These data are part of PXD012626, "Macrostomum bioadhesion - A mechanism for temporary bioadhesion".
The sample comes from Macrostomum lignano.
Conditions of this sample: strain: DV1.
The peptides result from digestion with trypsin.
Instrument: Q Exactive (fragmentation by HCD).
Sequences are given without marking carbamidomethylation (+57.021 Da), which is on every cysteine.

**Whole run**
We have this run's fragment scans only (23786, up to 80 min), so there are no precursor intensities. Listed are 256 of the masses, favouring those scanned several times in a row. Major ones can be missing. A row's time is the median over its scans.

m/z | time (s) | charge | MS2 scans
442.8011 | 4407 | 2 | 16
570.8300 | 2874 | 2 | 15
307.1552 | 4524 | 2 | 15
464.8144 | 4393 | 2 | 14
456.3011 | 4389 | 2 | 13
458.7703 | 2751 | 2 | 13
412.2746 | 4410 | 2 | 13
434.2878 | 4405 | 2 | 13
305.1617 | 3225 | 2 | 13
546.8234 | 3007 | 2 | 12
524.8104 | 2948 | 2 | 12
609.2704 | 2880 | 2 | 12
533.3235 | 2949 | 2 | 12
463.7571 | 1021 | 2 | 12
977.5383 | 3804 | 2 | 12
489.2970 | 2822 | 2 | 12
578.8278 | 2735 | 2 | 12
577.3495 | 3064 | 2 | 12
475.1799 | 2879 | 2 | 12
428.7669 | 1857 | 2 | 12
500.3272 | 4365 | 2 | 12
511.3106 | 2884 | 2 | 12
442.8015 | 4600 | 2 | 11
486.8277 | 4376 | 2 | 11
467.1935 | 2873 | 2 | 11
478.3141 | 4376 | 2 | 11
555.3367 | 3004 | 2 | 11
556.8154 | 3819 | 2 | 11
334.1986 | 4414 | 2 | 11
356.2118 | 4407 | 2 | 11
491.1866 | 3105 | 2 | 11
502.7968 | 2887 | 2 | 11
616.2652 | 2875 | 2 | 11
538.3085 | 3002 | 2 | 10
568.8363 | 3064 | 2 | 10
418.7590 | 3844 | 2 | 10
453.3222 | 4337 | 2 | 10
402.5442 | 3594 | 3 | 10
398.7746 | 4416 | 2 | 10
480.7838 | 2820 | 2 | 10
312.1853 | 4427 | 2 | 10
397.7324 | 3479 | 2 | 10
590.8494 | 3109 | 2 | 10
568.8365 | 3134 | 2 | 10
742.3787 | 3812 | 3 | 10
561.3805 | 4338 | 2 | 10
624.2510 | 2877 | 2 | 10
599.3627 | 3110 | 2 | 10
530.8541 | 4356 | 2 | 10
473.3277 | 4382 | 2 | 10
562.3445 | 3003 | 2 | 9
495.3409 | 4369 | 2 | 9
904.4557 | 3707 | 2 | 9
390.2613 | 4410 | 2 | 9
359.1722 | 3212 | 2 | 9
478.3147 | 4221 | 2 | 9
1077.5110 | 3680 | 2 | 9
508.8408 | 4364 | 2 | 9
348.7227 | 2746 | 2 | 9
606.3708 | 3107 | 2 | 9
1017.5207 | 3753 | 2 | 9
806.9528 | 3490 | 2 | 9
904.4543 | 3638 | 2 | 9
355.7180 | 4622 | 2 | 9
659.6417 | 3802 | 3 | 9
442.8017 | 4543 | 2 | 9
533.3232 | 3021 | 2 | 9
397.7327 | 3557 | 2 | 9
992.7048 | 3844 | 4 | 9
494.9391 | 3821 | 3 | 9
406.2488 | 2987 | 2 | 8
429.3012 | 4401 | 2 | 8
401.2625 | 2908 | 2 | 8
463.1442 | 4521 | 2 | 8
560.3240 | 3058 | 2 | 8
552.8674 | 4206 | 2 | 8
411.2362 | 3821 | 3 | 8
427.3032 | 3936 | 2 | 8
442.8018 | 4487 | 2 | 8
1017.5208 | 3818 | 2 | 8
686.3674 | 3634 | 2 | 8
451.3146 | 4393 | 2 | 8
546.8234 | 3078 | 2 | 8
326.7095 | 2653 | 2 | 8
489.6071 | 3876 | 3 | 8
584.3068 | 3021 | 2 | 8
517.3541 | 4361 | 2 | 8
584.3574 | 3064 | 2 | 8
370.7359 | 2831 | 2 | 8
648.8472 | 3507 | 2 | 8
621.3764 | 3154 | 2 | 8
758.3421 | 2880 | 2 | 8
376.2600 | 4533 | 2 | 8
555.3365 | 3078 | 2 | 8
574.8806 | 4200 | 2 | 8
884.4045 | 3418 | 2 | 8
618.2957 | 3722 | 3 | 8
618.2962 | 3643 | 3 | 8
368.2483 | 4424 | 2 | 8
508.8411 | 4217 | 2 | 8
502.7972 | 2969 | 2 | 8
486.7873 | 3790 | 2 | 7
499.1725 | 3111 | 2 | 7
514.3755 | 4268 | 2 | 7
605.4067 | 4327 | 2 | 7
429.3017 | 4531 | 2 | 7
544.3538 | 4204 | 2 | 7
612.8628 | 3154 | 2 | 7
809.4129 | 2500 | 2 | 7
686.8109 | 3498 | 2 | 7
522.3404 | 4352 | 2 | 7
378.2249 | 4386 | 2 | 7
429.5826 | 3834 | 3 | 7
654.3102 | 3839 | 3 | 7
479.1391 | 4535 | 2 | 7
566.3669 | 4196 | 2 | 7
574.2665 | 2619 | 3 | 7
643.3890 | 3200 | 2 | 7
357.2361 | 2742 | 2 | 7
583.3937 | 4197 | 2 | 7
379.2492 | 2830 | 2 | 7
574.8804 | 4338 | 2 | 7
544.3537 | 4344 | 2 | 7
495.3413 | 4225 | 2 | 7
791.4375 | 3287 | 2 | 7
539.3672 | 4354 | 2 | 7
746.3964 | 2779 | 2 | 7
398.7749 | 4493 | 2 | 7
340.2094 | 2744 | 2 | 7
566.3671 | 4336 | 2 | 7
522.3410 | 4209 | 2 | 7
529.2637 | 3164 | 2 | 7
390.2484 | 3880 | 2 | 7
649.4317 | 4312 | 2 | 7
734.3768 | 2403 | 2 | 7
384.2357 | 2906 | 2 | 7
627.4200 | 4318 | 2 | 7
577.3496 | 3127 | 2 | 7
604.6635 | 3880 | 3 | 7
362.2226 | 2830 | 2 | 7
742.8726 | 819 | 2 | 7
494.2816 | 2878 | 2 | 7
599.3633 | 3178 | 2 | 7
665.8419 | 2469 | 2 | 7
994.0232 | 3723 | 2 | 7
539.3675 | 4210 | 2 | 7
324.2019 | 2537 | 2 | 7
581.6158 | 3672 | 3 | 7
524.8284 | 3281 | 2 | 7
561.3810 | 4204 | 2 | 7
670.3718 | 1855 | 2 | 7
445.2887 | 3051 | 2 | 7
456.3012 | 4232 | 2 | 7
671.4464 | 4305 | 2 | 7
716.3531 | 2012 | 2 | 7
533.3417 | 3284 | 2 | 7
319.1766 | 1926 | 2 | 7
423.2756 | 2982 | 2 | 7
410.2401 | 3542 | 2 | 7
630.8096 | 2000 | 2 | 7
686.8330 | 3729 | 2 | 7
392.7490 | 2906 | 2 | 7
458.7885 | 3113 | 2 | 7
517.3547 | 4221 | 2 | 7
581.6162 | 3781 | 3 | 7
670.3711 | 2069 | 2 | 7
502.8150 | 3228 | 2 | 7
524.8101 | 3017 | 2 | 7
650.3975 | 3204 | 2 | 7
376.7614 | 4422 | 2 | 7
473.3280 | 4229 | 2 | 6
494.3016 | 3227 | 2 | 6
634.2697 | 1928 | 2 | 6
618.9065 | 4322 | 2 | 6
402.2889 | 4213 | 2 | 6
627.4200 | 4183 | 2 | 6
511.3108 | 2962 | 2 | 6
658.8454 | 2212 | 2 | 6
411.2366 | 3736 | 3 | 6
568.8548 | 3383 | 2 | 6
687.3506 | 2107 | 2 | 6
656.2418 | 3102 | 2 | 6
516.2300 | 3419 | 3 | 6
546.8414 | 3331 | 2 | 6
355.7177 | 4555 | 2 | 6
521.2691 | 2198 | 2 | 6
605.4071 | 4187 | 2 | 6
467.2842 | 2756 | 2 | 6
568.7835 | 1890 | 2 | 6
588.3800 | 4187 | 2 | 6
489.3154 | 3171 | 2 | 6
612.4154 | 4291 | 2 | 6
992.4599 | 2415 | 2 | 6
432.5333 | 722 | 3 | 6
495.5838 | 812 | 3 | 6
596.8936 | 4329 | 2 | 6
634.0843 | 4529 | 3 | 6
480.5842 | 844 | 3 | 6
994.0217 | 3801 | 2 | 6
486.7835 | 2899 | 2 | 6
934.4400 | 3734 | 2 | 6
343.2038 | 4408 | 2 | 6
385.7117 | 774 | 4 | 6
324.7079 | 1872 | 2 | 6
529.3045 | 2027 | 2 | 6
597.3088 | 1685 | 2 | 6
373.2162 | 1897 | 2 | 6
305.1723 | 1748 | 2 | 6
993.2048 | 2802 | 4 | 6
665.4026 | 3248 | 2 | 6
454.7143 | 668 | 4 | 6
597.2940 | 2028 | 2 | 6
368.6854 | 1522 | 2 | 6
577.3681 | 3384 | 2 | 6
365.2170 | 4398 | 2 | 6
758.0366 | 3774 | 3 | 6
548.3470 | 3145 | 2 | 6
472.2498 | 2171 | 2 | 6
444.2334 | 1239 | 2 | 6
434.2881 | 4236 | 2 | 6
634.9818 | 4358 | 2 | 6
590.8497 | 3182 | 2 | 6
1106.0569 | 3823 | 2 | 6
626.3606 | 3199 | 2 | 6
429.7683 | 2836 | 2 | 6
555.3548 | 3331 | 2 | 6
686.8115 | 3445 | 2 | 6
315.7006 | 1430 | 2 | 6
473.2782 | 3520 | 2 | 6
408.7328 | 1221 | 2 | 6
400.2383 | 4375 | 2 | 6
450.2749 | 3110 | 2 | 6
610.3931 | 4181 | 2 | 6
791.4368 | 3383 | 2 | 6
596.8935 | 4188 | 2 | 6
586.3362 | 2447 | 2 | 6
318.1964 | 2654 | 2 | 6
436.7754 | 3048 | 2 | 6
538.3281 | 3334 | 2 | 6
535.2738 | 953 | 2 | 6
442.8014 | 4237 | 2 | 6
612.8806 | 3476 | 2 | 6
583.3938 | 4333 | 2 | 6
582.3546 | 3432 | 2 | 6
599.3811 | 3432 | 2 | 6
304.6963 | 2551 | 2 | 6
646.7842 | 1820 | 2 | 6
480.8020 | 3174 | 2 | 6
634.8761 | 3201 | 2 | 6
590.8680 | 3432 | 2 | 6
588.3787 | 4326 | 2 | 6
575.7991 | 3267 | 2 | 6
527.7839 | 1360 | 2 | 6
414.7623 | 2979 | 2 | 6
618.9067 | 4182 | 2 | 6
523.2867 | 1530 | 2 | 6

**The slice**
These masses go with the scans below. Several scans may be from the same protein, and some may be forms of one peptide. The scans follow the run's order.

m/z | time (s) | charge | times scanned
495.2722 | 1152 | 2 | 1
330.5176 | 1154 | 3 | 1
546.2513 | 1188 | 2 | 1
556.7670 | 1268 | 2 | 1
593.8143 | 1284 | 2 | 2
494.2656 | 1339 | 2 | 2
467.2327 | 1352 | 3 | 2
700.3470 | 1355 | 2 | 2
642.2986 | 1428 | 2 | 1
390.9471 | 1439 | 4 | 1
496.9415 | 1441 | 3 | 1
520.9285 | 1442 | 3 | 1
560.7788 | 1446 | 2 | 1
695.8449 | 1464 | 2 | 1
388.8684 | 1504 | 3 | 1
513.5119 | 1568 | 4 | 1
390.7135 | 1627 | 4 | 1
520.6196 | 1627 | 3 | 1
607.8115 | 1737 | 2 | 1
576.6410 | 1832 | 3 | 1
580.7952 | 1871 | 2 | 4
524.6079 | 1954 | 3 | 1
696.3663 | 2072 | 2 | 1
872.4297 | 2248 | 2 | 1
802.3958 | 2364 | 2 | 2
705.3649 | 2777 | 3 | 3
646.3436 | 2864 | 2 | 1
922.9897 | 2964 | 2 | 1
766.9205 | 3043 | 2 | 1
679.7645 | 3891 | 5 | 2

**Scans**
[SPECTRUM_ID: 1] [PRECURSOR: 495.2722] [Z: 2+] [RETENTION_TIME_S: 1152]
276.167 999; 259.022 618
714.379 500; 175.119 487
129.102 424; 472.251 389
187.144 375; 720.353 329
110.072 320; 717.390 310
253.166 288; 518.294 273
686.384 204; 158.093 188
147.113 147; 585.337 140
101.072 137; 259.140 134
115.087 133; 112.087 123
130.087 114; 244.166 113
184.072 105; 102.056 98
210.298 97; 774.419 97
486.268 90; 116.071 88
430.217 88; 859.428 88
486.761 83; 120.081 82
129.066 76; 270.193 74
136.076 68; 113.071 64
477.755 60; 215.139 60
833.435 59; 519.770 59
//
Possible sequences:
#1 LRSDLETR [0.99]
From: Paramyosin (A0A1I8ISG5)
What each peak is: y1 +R = 175.12 | y2 +T = 276.17 | y4 +LE = 518.29 | y6 +SD = 720.35 | b2 +LR = 270.19 | b4 +SD = 472.25 | b5 +L = 585.34 | b6 +E = 714.38 | y1-NH3 = 158.09 | y2-NH3 = 259.14 | y7-NH3 = 859.43 | y7-NH3²⁺ = 430.22 | b2-NH3 = 253.17 | a6 = 686.38 | precursor-H2O²⁺ = 486.27 | precursor-NH3²⁺ = 486.76 | imm(E) = 102.06 | imm(R-NH3) = 112.09

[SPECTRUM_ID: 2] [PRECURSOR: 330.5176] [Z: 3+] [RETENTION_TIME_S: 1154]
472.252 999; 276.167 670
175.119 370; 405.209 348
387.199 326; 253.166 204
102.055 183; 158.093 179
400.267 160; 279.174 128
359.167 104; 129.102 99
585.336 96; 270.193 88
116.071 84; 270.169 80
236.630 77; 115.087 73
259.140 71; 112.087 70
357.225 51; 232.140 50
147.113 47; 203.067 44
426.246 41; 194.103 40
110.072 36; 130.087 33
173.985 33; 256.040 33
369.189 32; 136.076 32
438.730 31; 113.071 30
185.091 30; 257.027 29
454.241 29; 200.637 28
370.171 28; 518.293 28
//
The same neutral mass as scan 1, at another charge and at about the same time. Shared peaks include that scan's b2, b4, b5, y1, y2 and y4.
Possible sequences:
#1 LRSDLETR [0.99]
From: Paramyosin (A0A1I8ISG5)
What each peak is: y1 +R = 175.12 | y2 +T = 276.17 | y3 +E = 405.21 | y4 +L = 518.29 | y7²⁺ +RSD = 438.73 | b2 +LR = 270.19 | b3 +S = 357.23 | b4 +D = 472.25 | b4²⁺ = 236.63 | b5 +L = 585.34 | y1-NH3 = 158.09 | y2-NH3 = 259.14 | y3-H2O = 387.20 | y3-H2O²⁺ = 194.10 | b2-NH3 = 253.17 | b4-H2O = 454.24 | int(SD) = 203.07 | int(RSD) = 359.17 | imm(E) = 102.06 | imm(R-NH3) = 112.09

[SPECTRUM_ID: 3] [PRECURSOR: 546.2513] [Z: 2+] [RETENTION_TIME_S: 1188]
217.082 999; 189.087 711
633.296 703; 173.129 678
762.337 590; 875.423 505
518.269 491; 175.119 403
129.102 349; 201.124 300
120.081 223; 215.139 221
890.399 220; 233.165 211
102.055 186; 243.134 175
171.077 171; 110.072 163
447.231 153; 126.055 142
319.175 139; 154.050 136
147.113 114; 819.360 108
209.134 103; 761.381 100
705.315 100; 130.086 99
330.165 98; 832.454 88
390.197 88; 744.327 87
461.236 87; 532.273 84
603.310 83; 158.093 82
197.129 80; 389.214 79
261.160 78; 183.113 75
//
Possible sequences:
#1 SELEDAQSGR [0.99]
From: Paramyosin (A0A1I8ISG5)
What each peak is: y1 +R = 175.12 | y3 +SG = 319.18 | y4 +Q = 447.23 | y5 +A = 518.27 | y6 +D = 633.30 | y7 +E = 762.34 | y8 +L = 875.42 | b2 +SE = 217.08 | b3 +L = 330.17 | y1-NH3 = 158.09 | y7-H2O = 744.33 | a2 = 189.09 | int(EL-CO) = 215.14 | int(EL) = 243.13 | imm(E) = 102.06
Probably co-isolated: LSESAAAAAGDK, 2+, precursor 545.77. Ions: y1 = 147.11 | b2 = 201.12 | y4 = 390.20 | y5 = 461.24 | y6 = 532.27 | y7 = 603.31 | y9 = 761.38

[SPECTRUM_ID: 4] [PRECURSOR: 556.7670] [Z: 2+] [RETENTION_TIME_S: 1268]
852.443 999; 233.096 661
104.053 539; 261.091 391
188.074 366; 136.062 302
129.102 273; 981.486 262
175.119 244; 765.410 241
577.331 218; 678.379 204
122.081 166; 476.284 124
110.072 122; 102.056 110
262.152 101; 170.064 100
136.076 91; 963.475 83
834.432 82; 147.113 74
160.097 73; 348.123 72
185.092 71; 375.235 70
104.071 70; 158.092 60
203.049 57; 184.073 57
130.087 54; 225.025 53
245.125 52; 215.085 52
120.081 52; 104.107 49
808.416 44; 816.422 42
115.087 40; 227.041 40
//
Possible sequences:
#1 MESSTTTLSR [0.99]
From: Paramyosin (A0A1I8ISG5)
What each peak is: y1 +R = 175.12 | y2 +S = 262.15 | y3 +L = 375.24 | y4 +T = 476.28 | y5 +T = 577.33 | y6 +T = 678.38 | y7 +S = 765.41 | y8 +S = 852.44 | y9 +E = 981.49 | b2 +ME = 261.09 | b3 +S = 348.12 | y1-NH3 = 158.09 | y2-NH3 = 245.13 | y8-H2O = 834.43 | y9-H2O = 963.48 | a2 = 233.10 | imm(E) = 102.06 | imm(M) = 104.05

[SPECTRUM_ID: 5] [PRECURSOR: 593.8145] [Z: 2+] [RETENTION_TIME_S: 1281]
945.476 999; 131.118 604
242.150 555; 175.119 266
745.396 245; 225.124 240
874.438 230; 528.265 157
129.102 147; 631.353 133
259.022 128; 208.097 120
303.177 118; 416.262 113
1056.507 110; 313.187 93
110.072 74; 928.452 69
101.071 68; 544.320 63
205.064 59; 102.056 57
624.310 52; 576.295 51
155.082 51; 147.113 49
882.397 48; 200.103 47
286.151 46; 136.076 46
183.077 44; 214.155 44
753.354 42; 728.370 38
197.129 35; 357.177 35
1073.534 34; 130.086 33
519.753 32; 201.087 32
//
Possible sequences:
#1 LQAENSQLQR [0.99]
From: Paramyosin (A0A1I8ISG5)
What each peak is: y1 +R = 175.12 | y2 +Q = 303.18 | y3 +L = 416.26 | y4 +Q = 544.32 | y5 +S = 631.35 | y6 +N = 745.40 | y7 +E = 874.44 | y8 +A = 945.48 | y9 +Q = 1073.53 | b2 +LQ = 242.15 | b3 +A = 313.19 | y2-NH3 = 286.15 | y6-NH3 = 728.37 | y8-NH3 = 928.45 | y9-NH3 = 1056.51 | y9-H2O²⁺ = 528.27 | b2-NH3 = 225.12 | b7-H2O = 753.35 | a2 = 214.16 | int(AE-H2O) = 183.08 | int(QA) = 200.10 | int(AE) = 201.09 | imm(Q) = 101.07 | imm(E) = 102.06

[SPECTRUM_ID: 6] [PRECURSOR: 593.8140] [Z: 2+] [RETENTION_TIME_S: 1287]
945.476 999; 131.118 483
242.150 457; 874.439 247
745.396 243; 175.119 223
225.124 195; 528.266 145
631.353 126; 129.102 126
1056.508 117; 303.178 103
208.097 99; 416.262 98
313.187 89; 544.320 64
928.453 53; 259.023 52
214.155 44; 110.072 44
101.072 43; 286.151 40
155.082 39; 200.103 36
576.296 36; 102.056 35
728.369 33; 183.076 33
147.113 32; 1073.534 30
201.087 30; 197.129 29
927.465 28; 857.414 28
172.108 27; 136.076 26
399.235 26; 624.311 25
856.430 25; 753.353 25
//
The same precursor as scan 5 and at about the same time. Shared peaks include scan 5's y2, y3, y4, y5, y6, y7, y8 and y9.
Possible sequences:
#1 LQAENSQLQR [0.99]
From: Paramyosin (A0A1I8ISG5)
What each peak is: y1 +R = 175.12 | y2 +Q = 303.18 | y3 +L = 416.26 | y4 +Q = 544.32 | y5 +S = 631.35 | y6 +N = 745.40 | y7 +E = 874.44 | y8 +A = 945.48 | y9 +Q = 1073.53 | b2 +LQ = 242.15 | b3 +A = 313.19 | y2-NH3 = 286.15 | y3-NH3 = 399.24 | y6-NH3 = 728.37 | y7-H2O = 856.43 | y7-NH3 = 857.41 | y8-H2O = 927.47 | y8-NH3 = 928.45 | y9-NH3 = 1056.51 | y9-H2O²⁺ = 528.27 | b2-NH3 = 225.12 | b7-H2O = 753.35 | a2 = 214.16 | int(QA-CO) = 172.11 | int(AE-H2O) = 183.08 | int(QA) = 200.10 | int(AE) = 201.09 | imm(Q) = 101.07 | imm(E) = 102.06

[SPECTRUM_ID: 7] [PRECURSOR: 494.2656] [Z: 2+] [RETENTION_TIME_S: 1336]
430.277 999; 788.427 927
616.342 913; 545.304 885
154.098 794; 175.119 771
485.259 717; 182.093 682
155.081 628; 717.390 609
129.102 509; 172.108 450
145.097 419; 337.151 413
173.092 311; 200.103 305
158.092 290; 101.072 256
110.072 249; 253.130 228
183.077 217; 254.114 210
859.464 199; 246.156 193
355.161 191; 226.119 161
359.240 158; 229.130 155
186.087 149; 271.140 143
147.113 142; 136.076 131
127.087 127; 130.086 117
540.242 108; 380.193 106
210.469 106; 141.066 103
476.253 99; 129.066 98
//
Possible sequences:
#1 QAATADALAR [0.99]
From: Paramyosin (A0A1I8ISG5)
What each peak is: y1 +R = 175.12 | y2 +A = 246.16 | y3 +L = 359.24 | y4 +A = 430.28 | y5 +D = 545.30 | y6 +A = 616.34 | y7 +T = 717.39 | y8 +A = 788.43 | y9 +A = 859.46 | b2 +QA = 200.10 | b3 +A = 271.14 | y1-NH3 = 158.09 | y2-NH3 = 229.13 | b2-H2O = 182.09 | b2-NH3 = 183.08 | b3-H2O = 253.13 | b3-NH3 = 254.11 | b4-NH3 = 355.16 | b6-H2O = 540.24 | a1 = 101.07 | a2 = 172.11 | precursor-H2O²⁺ = 485.26 | int(AT-CO) = 145.10 | int(AT-H2O) = 155.08 | int(AT) = 173.09

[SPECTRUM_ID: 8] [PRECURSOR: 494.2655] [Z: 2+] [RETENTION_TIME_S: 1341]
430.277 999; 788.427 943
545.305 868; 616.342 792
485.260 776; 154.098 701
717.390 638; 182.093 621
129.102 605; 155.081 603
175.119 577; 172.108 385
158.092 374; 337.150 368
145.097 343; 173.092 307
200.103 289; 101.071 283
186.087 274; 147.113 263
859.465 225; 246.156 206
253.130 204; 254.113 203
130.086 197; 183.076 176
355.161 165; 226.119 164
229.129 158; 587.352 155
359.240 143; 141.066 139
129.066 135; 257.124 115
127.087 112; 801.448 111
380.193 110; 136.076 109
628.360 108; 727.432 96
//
The same precursor as scan 7 and at about the same time. Recurring here: scan 7's y2, y3, y4, y5, y6, y7, y8 and y9.
Possible sequences:
#1 QAATADALAR [0.99]
From: Paramyosin (A0A1I8ISG5)
What each peak is: y1 +R = 175.12 | y2 +A = 246.16 | y3 +L = 359.24 | y4 +A = 430.28 | y5 +D = 545.31 | y6 +A = 616.34 | y7 +T = 717.39 | y8 +A = 788.43 | y9 +A = 859.47 | b2 +QA = 200.10 | y1-NH3 = 158.09 | y2-NH3 = 229.13 | b2-H2O = 182.09 | b2-NH3 = 183.08 | b3-H2O = 253.13 | b3-NH3 = 254.11 | b4-NH3 = 355.16 | a1 = 101.07 | a2 = 172.11 | precursor-H2O²⁺ = 485.26 | int(AT-CO) = 145.10 | int(AT-H2O) = 155.08 | int(AT) = 173.09

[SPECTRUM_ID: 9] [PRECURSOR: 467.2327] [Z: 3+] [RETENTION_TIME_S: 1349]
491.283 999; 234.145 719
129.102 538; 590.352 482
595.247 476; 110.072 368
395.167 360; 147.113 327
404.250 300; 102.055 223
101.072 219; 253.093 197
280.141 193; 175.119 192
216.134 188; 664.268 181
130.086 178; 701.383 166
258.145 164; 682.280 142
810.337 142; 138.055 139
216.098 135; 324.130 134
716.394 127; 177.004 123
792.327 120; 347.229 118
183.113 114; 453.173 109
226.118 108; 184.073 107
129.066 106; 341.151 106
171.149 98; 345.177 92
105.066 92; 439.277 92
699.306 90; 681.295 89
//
Possible sequences:
#1 AAHDAESQVSGLSK [0.99]
From: Paramyosin (A0A1I8ISG5)
What each peak is: y1 +K = 147.11 | y2 +S = 234.15 | y3 +L = 347.23 | y4 +G = 404.25 | y5 +S = 491.28 | y6 +V = 590.35 | b3 +AAH = 280.14 | b4 +D = 395.17 | b6 +AE = 595.25 | b7 +S = 682.28 | b8 +Q = 810.34 | y1-H2O = 129.10 | y1-NH3 = 130.09 | y2-H2O = 216.13 | y7-NH3 = 701.38 | b7-H2O = 664.27 | b8-H2O = 792.33 | int(SQ) = 216.10 | int(HD) = 253.09 | int(SGL) = 258.15 | int(AHD) = 324.13 | int(SGLS) = 345.18 | int(HDAE) = 453.17 | imm(Q) = 101.07 | imm(E) = 102.06 | imm(H) = 110.07

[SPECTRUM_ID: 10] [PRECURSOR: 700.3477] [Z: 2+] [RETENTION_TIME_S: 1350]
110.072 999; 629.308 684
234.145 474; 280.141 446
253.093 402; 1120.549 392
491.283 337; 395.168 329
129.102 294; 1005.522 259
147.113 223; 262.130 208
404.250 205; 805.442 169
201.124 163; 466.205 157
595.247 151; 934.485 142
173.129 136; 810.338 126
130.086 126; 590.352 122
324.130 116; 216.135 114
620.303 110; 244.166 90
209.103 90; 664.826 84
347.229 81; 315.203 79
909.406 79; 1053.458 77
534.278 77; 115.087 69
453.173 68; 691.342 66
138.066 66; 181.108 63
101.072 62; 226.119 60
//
The same neutral mass as scan 9, in a different charge state and at about the same time. Recurring here: scan 9's b6, b8, y1, y2, y3, y4, y5 and y6.
Possible sequences:
#1 AAHDAESQVSGLSK [0.99]
From: Paramyosin (A0A1I8ISG5)
What each peak is: y1 +K = 147.11 | y2 +S = 234.15 | y3 +L = 347.23 | y4 +G = 404.25 | y5 +S = 491.28 | y6 +V = 590.35 | y8 +SQ = 805.44 | y9 +E = 934.49 | y10 +A = 1005.52 | y11 +D = 1120.55 | y12²⁺ +H = 629.31 | y13²⁺ +A = 664.83 | b3 +AAH = 280.14 | b4 +D = 395.17 | b5 +A = 466.21 | b6 +E = 595.25 | b8 +SQ = 810.34 | b9 +V = 909.41 | b11 +SG = 1053.46 | y1-H2O = 129.10 | y1-NH3 = 130.09 | y2-H2O = 216.14 | y12-H2O²⁺ = 620.30 | b3-H2O = 262.13 | a2 = 115.09 | precursor-H2O²⁺ = 691.34 | int(LS-CO) = 173.13 | int(AH-CO) = 181.11 | int(LS) = 201.12 | int(AH) = 209.10 | int(HD) = 253.09 | int(AHD) = 324.13 | int(HDAE) = 453.17 | imm(Q) = 101.07 | imm(H) = 110.07

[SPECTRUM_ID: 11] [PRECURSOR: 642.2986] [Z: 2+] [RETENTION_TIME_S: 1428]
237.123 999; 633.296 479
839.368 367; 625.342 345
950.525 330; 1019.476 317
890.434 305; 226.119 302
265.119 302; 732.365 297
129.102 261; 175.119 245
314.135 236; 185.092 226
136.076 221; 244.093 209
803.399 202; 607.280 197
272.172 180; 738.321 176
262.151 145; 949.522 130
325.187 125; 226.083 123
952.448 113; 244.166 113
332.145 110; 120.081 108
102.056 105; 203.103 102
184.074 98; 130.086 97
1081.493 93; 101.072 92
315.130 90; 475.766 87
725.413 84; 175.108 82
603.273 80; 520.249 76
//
Possible sequences:
#1 TTEITMSSGGGSR [0.99]
From: Paramyosin (A0A1I8ISG5)
What each peak is: y1 +R = 175.12 | y2 +S = 262.15 | y6 = 520.25 | y7 +S = 607.28 | y8 +M = 738.32 | y9 +T = 839.37 | y10 +I = 952.45 | y11 +E = 1081.49 | b2 +TT = 203.10 | b3 +E = 332.15 | b2-H2O = 185.09 | b3-H2O = 314.14 | a2 = 175.11 | precursor-H2O²⁺ = 633.30 | imm(E) = 102.06

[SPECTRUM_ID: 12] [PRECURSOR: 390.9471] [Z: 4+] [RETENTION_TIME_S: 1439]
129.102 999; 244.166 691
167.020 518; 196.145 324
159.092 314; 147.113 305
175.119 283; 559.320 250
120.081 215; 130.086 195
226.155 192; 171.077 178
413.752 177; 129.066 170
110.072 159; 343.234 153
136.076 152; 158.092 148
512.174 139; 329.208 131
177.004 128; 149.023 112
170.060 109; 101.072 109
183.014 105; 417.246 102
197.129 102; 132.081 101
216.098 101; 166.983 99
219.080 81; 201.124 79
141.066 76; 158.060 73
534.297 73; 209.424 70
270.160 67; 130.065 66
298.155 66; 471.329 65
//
Possible sequences:
#1 TNAGSKDDDWKVPK [0.90]
From: Uncharacterized protein (BOX15_Mlig012935g1, A0A267H1M4)
What each peak is: y1 +K = 147.11 | y2 +P = 244.17 | y3 +V = 343.23 | y4 +K = 471.33 | y5²⁺ +W = 329.21 | b2 +TN = 216.10 | y1-H2O = 129.10 | y1-NH3 = 130.09 | y2-H2O = 226.16 | imm(W) = 159.09

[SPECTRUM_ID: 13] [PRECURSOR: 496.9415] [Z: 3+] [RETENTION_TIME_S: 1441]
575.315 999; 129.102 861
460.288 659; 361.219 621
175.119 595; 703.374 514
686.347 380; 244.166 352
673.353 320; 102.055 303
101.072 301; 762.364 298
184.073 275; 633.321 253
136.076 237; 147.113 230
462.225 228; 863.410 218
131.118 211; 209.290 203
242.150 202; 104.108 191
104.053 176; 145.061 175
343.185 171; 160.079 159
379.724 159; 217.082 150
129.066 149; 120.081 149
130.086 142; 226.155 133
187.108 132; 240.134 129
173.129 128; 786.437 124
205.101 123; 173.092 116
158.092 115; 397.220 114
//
Possible sequences:
#1 KKAESELQDVSVR [0.99]
From: Paramyosin (A0A1I8ISG5)
What each peak is: y1 +R = 175.12 | y3 +SV = 361.22 | y4 +V = 460.29 | y5 +D = 575.32 | y6 +Q = 703.37 | b2²⁺ +KK = 129.10 | b6 = 673.35 | b7 +L = 786.44 | y1-NH3 = 158.09 | y6-NH3 = 686.35 | y6-H2O²⁺ = 343.19 | int(VS) = 187.11 | int(ES) = 217.08 | int(LQ) = 242.15 | imm(Q) = 101.07 | imm(E) = 102.06

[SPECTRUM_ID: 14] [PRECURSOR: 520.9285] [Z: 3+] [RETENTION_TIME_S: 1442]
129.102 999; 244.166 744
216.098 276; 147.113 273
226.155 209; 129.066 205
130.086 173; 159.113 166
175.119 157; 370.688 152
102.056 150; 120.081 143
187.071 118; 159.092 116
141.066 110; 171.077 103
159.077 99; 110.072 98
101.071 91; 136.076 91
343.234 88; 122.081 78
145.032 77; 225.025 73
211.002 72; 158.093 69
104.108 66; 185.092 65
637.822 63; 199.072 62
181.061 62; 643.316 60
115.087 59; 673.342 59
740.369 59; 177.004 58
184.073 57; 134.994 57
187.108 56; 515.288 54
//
The same neutral mass as scan 12, at another charge and at about the same time. Recurring here: scan 12's b2, y1, y2 and y3.
Possible sequences:
#1 TNAGSKDDDWKVPK [0.90]
From: Uncharacterized protein (BOX15_Mlig012935g1, A0A267H1M4)
What each peak is: y1 +K = 147.11 | y2 +P = 244.17 | y3 +V = 343.23 | y11²⁺ = 637.82 | y12²⁺ +A = 673.34 | b2 +TN = 216.10 | y1-H2O = 129.10 | y1-NH3 = 130.09 | y2-H2O = 226.16 | b2-NH3 = 199.07 | imm(W) = 159.09

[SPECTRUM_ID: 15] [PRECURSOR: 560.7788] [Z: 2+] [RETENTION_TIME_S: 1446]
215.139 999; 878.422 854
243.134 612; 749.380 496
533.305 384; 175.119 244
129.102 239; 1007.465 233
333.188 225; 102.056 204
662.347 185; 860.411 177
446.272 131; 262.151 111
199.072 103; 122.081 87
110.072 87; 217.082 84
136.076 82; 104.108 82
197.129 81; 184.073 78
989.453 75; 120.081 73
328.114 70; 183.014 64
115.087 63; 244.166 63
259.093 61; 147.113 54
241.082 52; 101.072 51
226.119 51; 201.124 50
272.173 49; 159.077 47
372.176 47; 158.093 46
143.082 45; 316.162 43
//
Possible sequences:
#1 LEESESLASR [0.99]
From: Paramyosin (A0A1I8ISG5)
What each peak is: y1 +R = 175.12 | y2 +S = 262.15 | y3 +A = 333.19 | y4 +L = 446.27 | y5 +S = 533.31 | y6 +E = 662.35 | y7 +S = 749.38 | y8 +E = 878.42 | y9 +E = 1007.47 | b2 +LE = 243.13 | b3 +E = 372.18 | y1-NH3 = 158.09 | y3-NH3 = 316.16 | y8-H2O = 860.41 | y9-H2O = 989.45 | a2 = 215.14 | int(AS) = 159.08 | int(ES-H2O) = 199.07 | int(SL) = 201.12 | int(ES) = 217.08 | int(EE-H2O) = 241.08 | int(EE) = 259.09 | imm(E) = 102.06

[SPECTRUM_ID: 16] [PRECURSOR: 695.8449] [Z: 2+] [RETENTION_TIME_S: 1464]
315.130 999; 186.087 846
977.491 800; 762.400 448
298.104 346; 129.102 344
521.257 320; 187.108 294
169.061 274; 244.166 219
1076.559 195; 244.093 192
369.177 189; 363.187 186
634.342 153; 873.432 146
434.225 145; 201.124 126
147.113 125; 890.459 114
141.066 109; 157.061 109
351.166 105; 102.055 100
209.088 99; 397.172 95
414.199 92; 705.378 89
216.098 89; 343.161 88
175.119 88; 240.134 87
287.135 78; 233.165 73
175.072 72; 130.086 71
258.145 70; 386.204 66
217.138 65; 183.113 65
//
Possible sequences:
#1 ANEVSQGALSASEK [0.99]
From: Paramyosin (A0A1I8ISG5)
What each peak is: y1 +K = 147.11 | y3 +SE = 363.19 | y4 +A = 434.23 | y5 +S = 521.26 | y6 +L = 634.34 | y7 +A = 705.38 | y8 +G = 762.40 | y9 +Q = 890.46 | y10 +S = 977.49 | y11 +V = 1076.56 | b2 +AN = 186.09 | b3 +E = 315.13 | b4 +V = 414.20 | y1-H2O = 129.10 | y1-NH3 = 130.09 | y2-H2O = 258.15 | y9-NH3 = 873.43 | b2-NH3 = 169.06 | b3-NH3 = 298.10 | b4-NH3 = 397.17 | a3 = 287.14 | a4 = 386.20 | int(LS-H2O) = 183.11 | int(VS) = 187.11 | int(LS) = 201.12 | int(SQ) = 216.10 | int(NE) = 244.09 | int(NEV) = 343.16 | imm(E) = 102.06

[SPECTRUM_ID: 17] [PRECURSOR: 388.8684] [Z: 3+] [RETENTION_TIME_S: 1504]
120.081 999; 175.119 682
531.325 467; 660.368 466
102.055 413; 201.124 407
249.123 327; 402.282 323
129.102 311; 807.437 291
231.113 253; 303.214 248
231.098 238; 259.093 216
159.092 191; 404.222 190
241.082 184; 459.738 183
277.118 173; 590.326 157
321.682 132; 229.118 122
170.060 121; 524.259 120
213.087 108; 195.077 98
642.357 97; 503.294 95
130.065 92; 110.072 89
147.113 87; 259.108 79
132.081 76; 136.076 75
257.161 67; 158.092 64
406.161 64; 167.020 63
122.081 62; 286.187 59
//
Possible sequences:
#1 VEEFEEVKR [0.99]
From: Paramyosin (A0A1I8ISG5)
What each peak is: y1 +R = 175.12 | y2 +K = 303.21 | y3 +V = 402.28 | y4 +E = 531.33 | y5 +E = 660.37 | y6 +F = 807.44 | y6²⁺ = 404.22 | b2 +VE = 229.12 | y1-NH3 = 158.09 | y2-NH3 = 286.19 | y4-H2O²⁺ = 257.16 | y5-H2O = 642.36 | y5-H2O²⁺ = 321.68 | y7-H2O²⁺ = 459.74 | y8-H2O²⁺ = 524.26 | a2 = 201.12 | int(EE-CO) = 231.10 | int(EE-H2O) = 241.08 | int(EF-CO) = 249.12 | int(EE) = 259.09 | int(EF-H2O) = 259.11 | int(EF) = 277.12 | int(EEF) = 406.16 | imm(E) = 102.06 | imm(F) = 120.08

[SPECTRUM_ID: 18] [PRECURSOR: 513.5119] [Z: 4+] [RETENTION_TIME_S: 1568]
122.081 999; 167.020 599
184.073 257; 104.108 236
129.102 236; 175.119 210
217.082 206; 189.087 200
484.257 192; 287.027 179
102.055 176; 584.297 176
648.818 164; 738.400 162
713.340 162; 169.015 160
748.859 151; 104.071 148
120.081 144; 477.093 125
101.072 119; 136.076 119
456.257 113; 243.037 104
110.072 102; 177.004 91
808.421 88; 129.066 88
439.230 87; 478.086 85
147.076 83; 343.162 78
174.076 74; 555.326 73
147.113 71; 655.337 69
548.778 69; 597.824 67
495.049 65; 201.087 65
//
Possible sequences:
#1 KAQQVAEEAEHRAEVAER [0.90]
From: Paramyosin (A0A1I8ISG5)
What each peak is: y1 +R = 175.12 | y8²⁺ = 484.26 | y9²⁺ +E = 548.78 | y10²⁺ +A = 584.30 | y11²⁺ +E = 648.82 | y12²⁺ +E = 713.34 | y13²⁺ +A = 748.86 | b4 = 456.26 | b5 +V = 555.33 | b4-NH3 = 439.23 | imm(Q) = 101.07 | imm(E) = 102.06 | imm(H) = 110.07

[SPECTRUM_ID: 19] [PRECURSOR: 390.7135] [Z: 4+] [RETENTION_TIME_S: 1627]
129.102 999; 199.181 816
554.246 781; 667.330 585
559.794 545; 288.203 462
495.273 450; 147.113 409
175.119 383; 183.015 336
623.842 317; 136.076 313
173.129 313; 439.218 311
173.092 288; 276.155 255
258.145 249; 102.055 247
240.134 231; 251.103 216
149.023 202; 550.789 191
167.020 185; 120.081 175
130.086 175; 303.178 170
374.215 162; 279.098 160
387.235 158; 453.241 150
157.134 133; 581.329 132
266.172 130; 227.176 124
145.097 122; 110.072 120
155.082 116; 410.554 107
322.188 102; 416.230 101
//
Possible sequences:
#1 LAEKESELESLRR [0.90]
From: Paramyosin (A0A1I8ISG5)
What each peak is: y1 +R = 175.12 | y4²⁺ +SLR = 266.17 | y6²⁺ +LE = 387.24 | y8²⁺ +SE = 495.27 | y9²⁺ +E = 559.79 | y10²⁺ +K = 623.84 | y10³⁺ = 416.23 | y9-H2O²⁺ = 550.79 | a2 = 157.13 | imm(E) = 102.06

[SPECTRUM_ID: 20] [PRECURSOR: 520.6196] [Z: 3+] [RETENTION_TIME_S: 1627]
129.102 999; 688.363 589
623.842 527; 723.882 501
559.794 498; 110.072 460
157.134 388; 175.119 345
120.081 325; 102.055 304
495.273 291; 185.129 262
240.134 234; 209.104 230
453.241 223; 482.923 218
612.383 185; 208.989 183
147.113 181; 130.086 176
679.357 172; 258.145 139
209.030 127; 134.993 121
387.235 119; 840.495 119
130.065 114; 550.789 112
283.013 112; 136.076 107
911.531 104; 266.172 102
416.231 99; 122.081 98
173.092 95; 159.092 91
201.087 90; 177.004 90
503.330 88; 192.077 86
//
Same neutral mass as scan 19, at another charge and at about the same time. Recurring here: scan 19's y1, y4²⁺, y6²⁺, y8²⁺, y9²⁺, y10²⁺ and y10³⁺.
Possible sequences:
#1 LAEKESELESLRR [0.99]
From: Paramyosin (A0A1I8ISG5)
What each peak is: y1 +R = 175.12 | y4²⁺ +SLR = 266.17 | y6²⁺ +LE = 387.24 | y8²⁺ +SE = 495.27 | y9²⁺ +E = 559.79 | y10²⁺ +K = 623.84 | y10³⁺ = 416.23 | y11²⁺ +E = 688.36 | y12²⁺ +A = 723.88 | y12³⁺ = 482.92 | b2 +LA = 185.13 | y9-H2O²⁺ = 550.79 | y11-H2O²⁺ = 679.36 | a2 = 157.13 | int(AE-CO) = 173.09 | int(AE) = 201.09 | int(EK-H2O) = 240.13 | int(EK) = 258.15 | imm(E) = 102.06

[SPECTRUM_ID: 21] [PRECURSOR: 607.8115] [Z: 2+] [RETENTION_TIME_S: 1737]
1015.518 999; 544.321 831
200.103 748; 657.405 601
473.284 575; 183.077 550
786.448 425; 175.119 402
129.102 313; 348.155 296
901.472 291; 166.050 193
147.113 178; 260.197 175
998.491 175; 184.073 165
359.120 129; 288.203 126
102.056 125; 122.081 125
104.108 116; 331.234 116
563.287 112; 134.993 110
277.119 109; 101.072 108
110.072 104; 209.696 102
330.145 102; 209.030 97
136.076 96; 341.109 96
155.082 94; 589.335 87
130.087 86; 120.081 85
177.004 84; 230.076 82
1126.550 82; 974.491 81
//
Possible sequences:
#1 AQNDELAGQLR [0.99]
From: Paramyosin (A0A1I8ISG5)
What each peak is: y1 +R = 175.12 | y2 +L = 288.20 | y4 +GQ = 473.28 | y5 +A = 544.32 | y6 +L = 657.41 | y7 +E = 786.45 | y8 +D = 901.47 | y9 +N = 1015.52 | b2 +AQ = 200.10 | y9-NH3 = 998.49 | y10-NH3 = 1126.55 | y10-H2O²⁺ = 563.29 | b2-NH3 = 183.08 | int(ND) = 230.08 | int(NDE-H2O) = 341.11 | int(NDE) = 359.12 | imm(Q) = 101.07 | imm(E) = 102.06

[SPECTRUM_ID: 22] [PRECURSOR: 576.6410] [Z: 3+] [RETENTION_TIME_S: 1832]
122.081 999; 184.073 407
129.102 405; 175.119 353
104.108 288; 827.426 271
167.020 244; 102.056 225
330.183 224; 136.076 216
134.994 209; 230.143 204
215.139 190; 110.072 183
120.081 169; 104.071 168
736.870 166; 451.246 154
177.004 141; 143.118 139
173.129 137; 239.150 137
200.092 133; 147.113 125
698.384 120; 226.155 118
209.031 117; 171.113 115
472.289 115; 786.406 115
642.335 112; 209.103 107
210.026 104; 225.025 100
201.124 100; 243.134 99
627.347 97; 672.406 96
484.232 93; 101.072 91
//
Possible sequences:
#1 VRELEAELEAEQRR [0.99]
From: Paramyosin (A0A1I8ISG5)
What each peak is: y1 +R = 175.12 | y3²⁺ +QR = 230.14 | y5²⁺ +AE = 330.18 | y7²⁺ +LE = 451.25 | y12²⁺ = 736.87 | b5 = 627.35 | b6 +A = 698.38 | b7 +E = 827.43 | y5-NH3 = 642.34 | b2-NH3 = 239.15 | b2-NH3²⁺ = 120.08 | imm(Q) = 101.07 | imm(E) = 102.06

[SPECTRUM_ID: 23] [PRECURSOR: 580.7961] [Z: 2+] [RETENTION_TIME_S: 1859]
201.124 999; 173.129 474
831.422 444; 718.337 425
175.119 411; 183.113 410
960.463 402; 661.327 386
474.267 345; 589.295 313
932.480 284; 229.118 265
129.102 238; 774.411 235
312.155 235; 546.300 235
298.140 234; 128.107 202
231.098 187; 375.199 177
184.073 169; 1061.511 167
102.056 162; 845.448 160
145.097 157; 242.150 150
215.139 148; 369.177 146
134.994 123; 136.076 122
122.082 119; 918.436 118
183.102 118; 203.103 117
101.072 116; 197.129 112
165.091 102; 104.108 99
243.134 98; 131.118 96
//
Possible sequences:
#1 VTELEDVAER [0.99]
From: Paramyosin (A0A1I8ISG5)
What each peak is: y1 +R = 175.12 | y3 +AE = 375.20 | y4 +V = 474.27 | y5 +D = 589.30 | y6 +E = 718.34 | y7 +L = 831.42 | y8 +E = 960.46 | y9 +T = 1061.51 | b2 +VT = 201.12 | b2-H2O = 183.11 | b3-H2O = 312.16 | a2 = 173.13 | int(TE-CO) = 203.10 | int(EL-CO) = 215.14 | int(TE) = 231.10 | int(EL) = 243.13 | imm(E) = 102.06

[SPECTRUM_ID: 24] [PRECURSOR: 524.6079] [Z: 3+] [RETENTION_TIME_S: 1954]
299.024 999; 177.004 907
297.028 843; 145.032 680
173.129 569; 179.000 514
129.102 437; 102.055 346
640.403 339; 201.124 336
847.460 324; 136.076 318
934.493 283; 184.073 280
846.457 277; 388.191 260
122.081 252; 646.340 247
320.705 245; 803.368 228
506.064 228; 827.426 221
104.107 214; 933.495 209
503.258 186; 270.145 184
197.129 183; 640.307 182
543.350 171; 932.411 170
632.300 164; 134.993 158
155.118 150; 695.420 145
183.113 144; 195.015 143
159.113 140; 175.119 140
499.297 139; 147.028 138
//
Possible sequences:
#1 VRELEAELEAEQR [0.75]
From: Paramyosin (A0A1I8ISG5), if the peptide is right
What each peak is: y1 +R = 175.12 | y4 +AEQ = 503.26 | y5 +E = 632.30 | b7 = 827.43 | imm(E) = 102.06

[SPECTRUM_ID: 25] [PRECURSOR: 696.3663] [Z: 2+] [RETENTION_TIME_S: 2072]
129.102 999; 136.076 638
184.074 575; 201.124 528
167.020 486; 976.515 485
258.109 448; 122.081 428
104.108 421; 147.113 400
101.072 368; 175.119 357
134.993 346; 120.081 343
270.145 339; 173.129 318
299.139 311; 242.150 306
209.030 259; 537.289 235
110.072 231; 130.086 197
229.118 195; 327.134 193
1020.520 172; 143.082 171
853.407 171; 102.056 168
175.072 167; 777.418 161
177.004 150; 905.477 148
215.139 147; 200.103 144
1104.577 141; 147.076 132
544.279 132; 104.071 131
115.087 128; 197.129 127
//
Possible sequences:
#1 SSLQAQLEEMKK [0.99]
From: Paramyosin (A0A1I8ISG5)
What each peak is: y1 +K = 147.11 | y6 = 777.42 | y7 +Q = 905.48 | y8 +A = 976.52 | y9 +Q = 1104.58 | b2 +SS = 175.07 | y1-H2O = 129.10 | y1-NH3 = 130.09 | y9-NH3²⁺ = 544.28 | b3-H2O = 270.15 | a2 = 147.08 | imm(Q) = 101.07 | imm(E) = 102.06

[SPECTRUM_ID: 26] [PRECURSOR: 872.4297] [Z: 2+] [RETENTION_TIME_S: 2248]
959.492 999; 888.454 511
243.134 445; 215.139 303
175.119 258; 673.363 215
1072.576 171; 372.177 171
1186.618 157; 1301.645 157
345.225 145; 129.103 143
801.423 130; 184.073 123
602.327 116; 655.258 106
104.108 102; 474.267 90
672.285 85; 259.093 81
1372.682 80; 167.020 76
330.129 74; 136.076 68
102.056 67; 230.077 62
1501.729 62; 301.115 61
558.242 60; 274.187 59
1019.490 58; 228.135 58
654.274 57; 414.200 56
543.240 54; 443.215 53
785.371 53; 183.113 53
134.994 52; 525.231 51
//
Possible sequences:
#1 IEEADNIASQAQEAVR [0.99]
From: Paramyosin (A0A1I8ISG5)
What each peak is: y1 +R = 175.12 | y2 +V = 274.19 | y3 +A = 345.23 | y4 +E = 474.27 | y5 +Q = 602.33 | y6 +A = 673.36 | y7 +Q = 801.42 | y8 +S = 888.45 | y9 +A = 959.49 | y10 +I = 1072.58 | y11 +N = 1186.62 | y12 +D = 1301.65 | y13 +A = 1372.68 | y14 +E = 1501.73 | b2 +IE = 243.13 | b3 +E = 372.18 | b4 +A = 443.22 | b5 +D = 558.24 | b6 +N = 672.29 | b7 +I = 785.37 | b6-H2O = 654.27 | b6-NH3 = 655.26 | a2 = 215.14 | int(NI) = 228.14 | int(DN) = 230.08 | int(EE) = 259.09 | int(ADN) = 301.12 | int(EEA) = 330.13 | int(ADNI) = 414.20 | imm(E) = 102.06

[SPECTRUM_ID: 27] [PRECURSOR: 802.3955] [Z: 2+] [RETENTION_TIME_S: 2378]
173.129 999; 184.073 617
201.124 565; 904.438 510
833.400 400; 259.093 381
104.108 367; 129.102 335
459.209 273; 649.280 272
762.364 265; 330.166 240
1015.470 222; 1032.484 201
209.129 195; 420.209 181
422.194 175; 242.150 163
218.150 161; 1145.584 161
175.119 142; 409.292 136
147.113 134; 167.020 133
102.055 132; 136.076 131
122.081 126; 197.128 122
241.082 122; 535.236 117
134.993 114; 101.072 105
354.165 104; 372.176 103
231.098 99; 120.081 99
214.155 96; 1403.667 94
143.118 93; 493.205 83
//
Possible sequences:
#1 TVEELQAALNDSDAK [0.99]
From: Paramyosin (A0A1I8ISG5)
What each peak is: y1 +K = 147.11 | y2 +A = 218.15 | y4 +SD = 420.21 | y5 +D = 535.24 | y6 +N = 649.28 | y7 +L = 762.36 | y8 +A = 833.40 | y9 +A = 904.44 | y11 +LQ = 1145.58 | y13 +EE = 1403.67 | b2 +TV = 201.12 | b3 +E = 330.17 | b4 +E = 459.21 | y1-H2O = 129.10 | y10-NH3 = 1015.47 | a2 = 173.13 | int(LQ-CO) = 214.16 | int(EE-CO) = 231.10 | int(EE-H2O) = 241.08 | int(LQ) = 242.15 | int(EE) = 259.09 | int(EEL-H2O) = 354.17 | int(EEL) = 372.18 | imm(Q) = 101.07 | imm(E) = 102.06

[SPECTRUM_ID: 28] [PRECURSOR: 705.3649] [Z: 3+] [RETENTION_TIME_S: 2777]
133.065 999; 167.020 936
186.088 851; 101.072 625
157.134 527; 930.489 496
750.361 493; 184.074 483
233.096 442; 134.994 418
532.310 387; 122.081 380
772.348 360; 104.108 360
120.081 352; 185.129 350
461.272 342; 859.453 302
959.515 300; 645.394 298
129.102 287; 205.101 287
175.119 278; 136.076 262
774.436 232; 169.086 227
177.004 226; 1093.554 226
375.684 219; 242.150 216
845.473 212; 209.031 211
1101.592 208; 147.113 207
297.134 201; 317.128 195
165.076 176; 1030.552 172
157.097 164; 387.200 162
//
Possible sequences:
#1 ALQGDTDALQAANAELASQVK [0.99]
From: Paramyosin (A0A1I8ISG5)
What each peak is: y1 +K = 147.11 | y4 +SQV = 461.27 | y5 +A = 532.31 | y6 +L = 645.39 | y7 +E = 774.44 | y8 +A = 845.47 | y9 +N = 959.52 | y10 +A = 1030.55 | y11 +A = 1101.59 | b2 +AL = 185.13 | b8 = 772.35 | y1-H2O = 129.10 | a2 = 157.13 | imm(Q) = 101.07
Probably co-isolated: ANMYAAELEELR, 2+, precursor 705.34. Ions: y1 = 175.12 | b2 = 186.09 | b3 = 317.13 | y7 = 859.45 | y8 = 930.49 | y9 = 1093.55

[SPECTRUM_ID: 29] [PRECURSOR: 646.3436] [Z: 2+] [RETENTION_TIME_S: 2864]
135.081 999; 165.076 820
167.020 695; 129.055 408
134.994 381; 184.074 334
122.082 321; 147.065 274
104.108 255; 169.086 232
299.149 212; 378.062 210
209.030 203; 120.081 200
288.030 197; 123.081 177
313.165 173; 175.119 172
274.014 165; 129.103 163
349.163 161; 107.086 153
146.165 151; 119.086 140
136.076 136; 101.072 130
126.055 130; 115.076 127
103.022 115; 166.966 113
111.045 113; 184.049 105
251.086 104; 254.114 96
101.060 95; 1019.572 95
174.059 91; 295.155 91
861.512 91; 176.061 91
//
Possible sequences: no peptide assigned

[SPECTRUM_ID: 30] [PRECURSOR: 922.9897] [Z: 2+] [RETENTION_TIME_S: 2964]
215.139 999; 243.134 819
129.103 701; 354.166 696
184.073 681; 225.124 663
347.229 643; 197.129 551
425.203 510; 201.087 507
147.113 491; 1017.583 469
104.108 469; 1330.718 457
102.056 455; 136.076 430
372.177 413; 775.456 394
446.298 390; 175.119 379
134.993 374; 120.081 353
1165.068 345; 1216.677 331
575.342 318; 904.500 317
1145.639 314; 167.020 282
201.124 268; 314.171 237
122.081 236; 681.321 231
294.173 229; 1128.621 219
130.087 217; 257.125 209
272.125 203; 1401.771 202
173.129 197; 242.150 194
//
Possible sequences:
#1 ELEAANAQLESLEVSIK selected as M+1 [0.99]
From: Paramyosin (A0A1I8ISG5)
What each peak is: y1 +K = 147.11 | y3 +SI = 347.23 | y4 +V = 446.30 | y5 +E = 575.34 | y7 +SL = 775.46 | y8 +E = 904.50 | y9 +L = 1017.58 | y10 +Q = 1145.64 | y11 +A = 1216.68 | y12 +N = 1330.72 | y13 +A = 1401.77 | b2 +EL = 243.13 | b3 +E = 372.18 | y1-H2O = 129.10 | y1-NH3 = 130.09 | y10-NH3 = 1128.62 | b2-H2O = 225.12 | b3-H2O = 354.17 | b4-H2O = 425.20 | b7-H2O = 681.32 | a1 = 102.06 | a2 = 215.14 | int(SL-CO) = 173.13 | int(EA) = 201.09 | int(SL) = 201.12 | int(QL) = 242.15 | int(AAN) = 257.13 | int(EAA) = 272.13 | int(LEA) = 314.17

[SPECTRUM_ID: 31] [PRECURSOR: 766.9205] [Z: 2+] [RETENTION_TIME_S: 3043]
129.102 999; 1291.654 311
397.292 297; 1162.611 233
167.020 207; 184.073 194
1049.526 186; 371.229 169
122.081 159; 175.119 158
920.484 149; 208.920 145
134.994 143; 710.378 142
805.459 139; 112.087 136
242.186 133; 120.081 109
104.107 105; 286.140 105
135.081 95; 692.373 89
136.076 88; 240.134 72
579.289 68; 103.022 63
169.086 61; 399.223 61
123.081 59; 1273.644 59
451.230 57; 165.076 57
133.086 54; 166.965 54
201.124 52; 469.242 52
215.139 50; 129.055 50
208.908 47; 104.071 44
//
Possible sequences:
#1 IKELEDLLQFER [0.99]
From: Paramyosin (A0A1I8ISG5)
What each peak is: y1 +R = 175.12 | y3 +FE = 451.23 | y4 +Q = 579.29 | y5 +L = 692.37 | y6 +L = 805.46 | y7 +D = 920.48 | y8 +E = 1049.53 | y9 +L = 1162.61 | y10 +E = 1291.65 | y11²⁺ +K = 710.38 | b2 +IK = 242.19 | b3 +E = 371.23 | y10-H2O = 1273.64 | imm(R-NH3) = 112.09 | imm(F) = 120.08

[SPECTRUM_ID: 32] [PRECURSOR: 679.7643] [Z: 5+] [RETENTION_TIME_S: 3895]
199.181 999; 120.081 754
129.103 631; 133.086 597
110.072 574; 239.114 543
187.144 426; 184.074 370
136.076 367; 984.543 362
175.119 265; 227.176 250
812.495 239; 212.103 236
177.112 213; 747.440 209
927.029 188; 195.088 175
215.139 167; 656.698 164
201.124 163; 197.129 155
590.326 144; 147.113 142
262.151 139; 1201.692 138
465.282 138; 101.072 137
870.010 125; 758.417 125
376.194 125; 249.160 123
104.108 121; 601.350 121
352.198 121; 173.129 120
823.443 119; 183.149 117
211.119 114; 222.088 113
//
Possible sequences: unknown

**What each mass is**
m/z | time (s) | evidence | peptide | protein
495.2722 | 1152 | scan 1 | LRSDLETR | Paramyosin (A0A1I8ISG5)
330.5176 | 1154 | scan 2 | LRSDLETR | Paramyosin (A0A1I8ISG5)
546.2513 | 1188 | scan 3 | SELEDAQSGR | Paramyosin (A0A1I8ISG5)
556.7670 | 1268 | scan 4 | MESSTTTLSR | Paramyosin (A0A1I8ISG5)
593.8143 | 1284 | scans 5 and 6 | LQAENSQLQR | Paramyosin (A0A1I8ISG5)
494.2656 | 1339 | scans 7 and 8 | QAATADALAR | Paramyosin (A0A1I8ISG5)
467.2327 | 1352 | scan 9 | AAHDAESQVSGLSK | Paramyosin (A0A1I8ISG5)
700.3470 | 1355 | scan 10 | AAHDAESQVSGLSK | Paramyosin (A0A1I8ISG5)
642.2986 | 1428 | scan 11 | TTEITMSSGGGSR | Paramyosin (A0A1I8ISG5)
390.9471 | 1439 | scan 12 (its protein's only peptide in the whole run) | TNAGSKDDDWKVPK | Uncharacterized protein (A0A267H1M4) (rests on one peptide)
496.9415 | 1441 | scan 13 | KKAESELQDVSVR | Paramyosin (A0A1I8ISG5)
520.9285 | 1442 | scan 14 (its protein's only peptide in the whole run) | TNAGSKDDDWKVPK | Uncharacterized protein (A0A267H1M4) (rests on one peptide)
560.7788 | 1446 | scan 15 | LEESESLASR | Paramyosin (A0A1I8ISG5)
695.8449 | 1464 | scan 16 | ANEVSQGALSASEK | Paramyosin (A0A1I8ISG5)
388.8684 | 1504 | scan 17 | VEEFEEVKR | Paramyosin (A0A1I8ISG5)
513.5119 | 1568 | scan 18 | KAQQVAEEAEHRAEVAER | Paramyosin (A0A1I8ISG5)
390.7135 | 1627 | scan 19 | LAEKESELESLRR | Paramyosin (A0A1I8ISG5)
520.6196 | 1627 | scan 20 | LAEKESELESLRR | Paramyosin (A0A1I8ISG5)
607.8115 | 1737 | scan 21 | AQNDELAGQLR | Paramyosin (A0A1I8ISG5)
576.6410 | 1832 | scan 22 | VRELEAELEAEQRR | Paramyosin (A0A1I8ISG5)
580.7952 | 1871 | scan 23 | VTELEDVAER | Paramyosin (A0A1I8ISG5)
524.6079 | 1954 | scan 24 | VRELEAELEAEQR (uncertain) | Paramyosin (A0A1I8ISG5), if the peptide is right
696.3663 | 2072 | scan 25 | SSLQAQLEEMKK | Paramyosin (A0A1I8ISG5)
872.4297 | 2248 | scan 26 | IEEADNIASQAQEAVR | Paramyosin (A0A1I8ISG5)
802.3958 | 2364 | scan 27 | TVEELQAALNDSDAK | Paramyosin (A0A1I8ISG5)
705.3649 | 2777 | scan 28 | ALQGDTDALQAANAELASQVK | Paramyosin (A0A1I8ISG5)
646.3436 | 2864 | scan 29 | unassigned | -
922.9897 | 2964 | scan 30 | ELEAANAQLESLEVSIK selected as M+1 | Paramyosin (A0A1I8ISG5)
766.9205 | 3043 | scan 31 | IKELEDLLQFER | Paramyosin (A0A1I8ISG5)
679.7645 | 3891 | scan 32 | unassigned | -

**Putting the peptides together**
- Scans 1, 2, 3, 4, 5, 6, 7, 8, 9, 10, 11, 13, 15, 16, 17, 18, 19, 20, 21, 22, 23, 25, 26, 27, 28, 30 and 31: 22 peptides of Paramyosin (A0A1I8ISG5). These scans cover residues 973-985, 989-998, 1016-1027, 1051-1066, 1078-1094, 1162-1172, 1181-1204, 1207-1218, 1284-1292, 1298-1307, 1328-1348, 1459-1489, 1494-1508, 1565-1578, 1602-1614, 1641-1650, 1699-1708, 1721-1734 and 1800-1817 of its 1858 residues. Scan 24 may belong here too.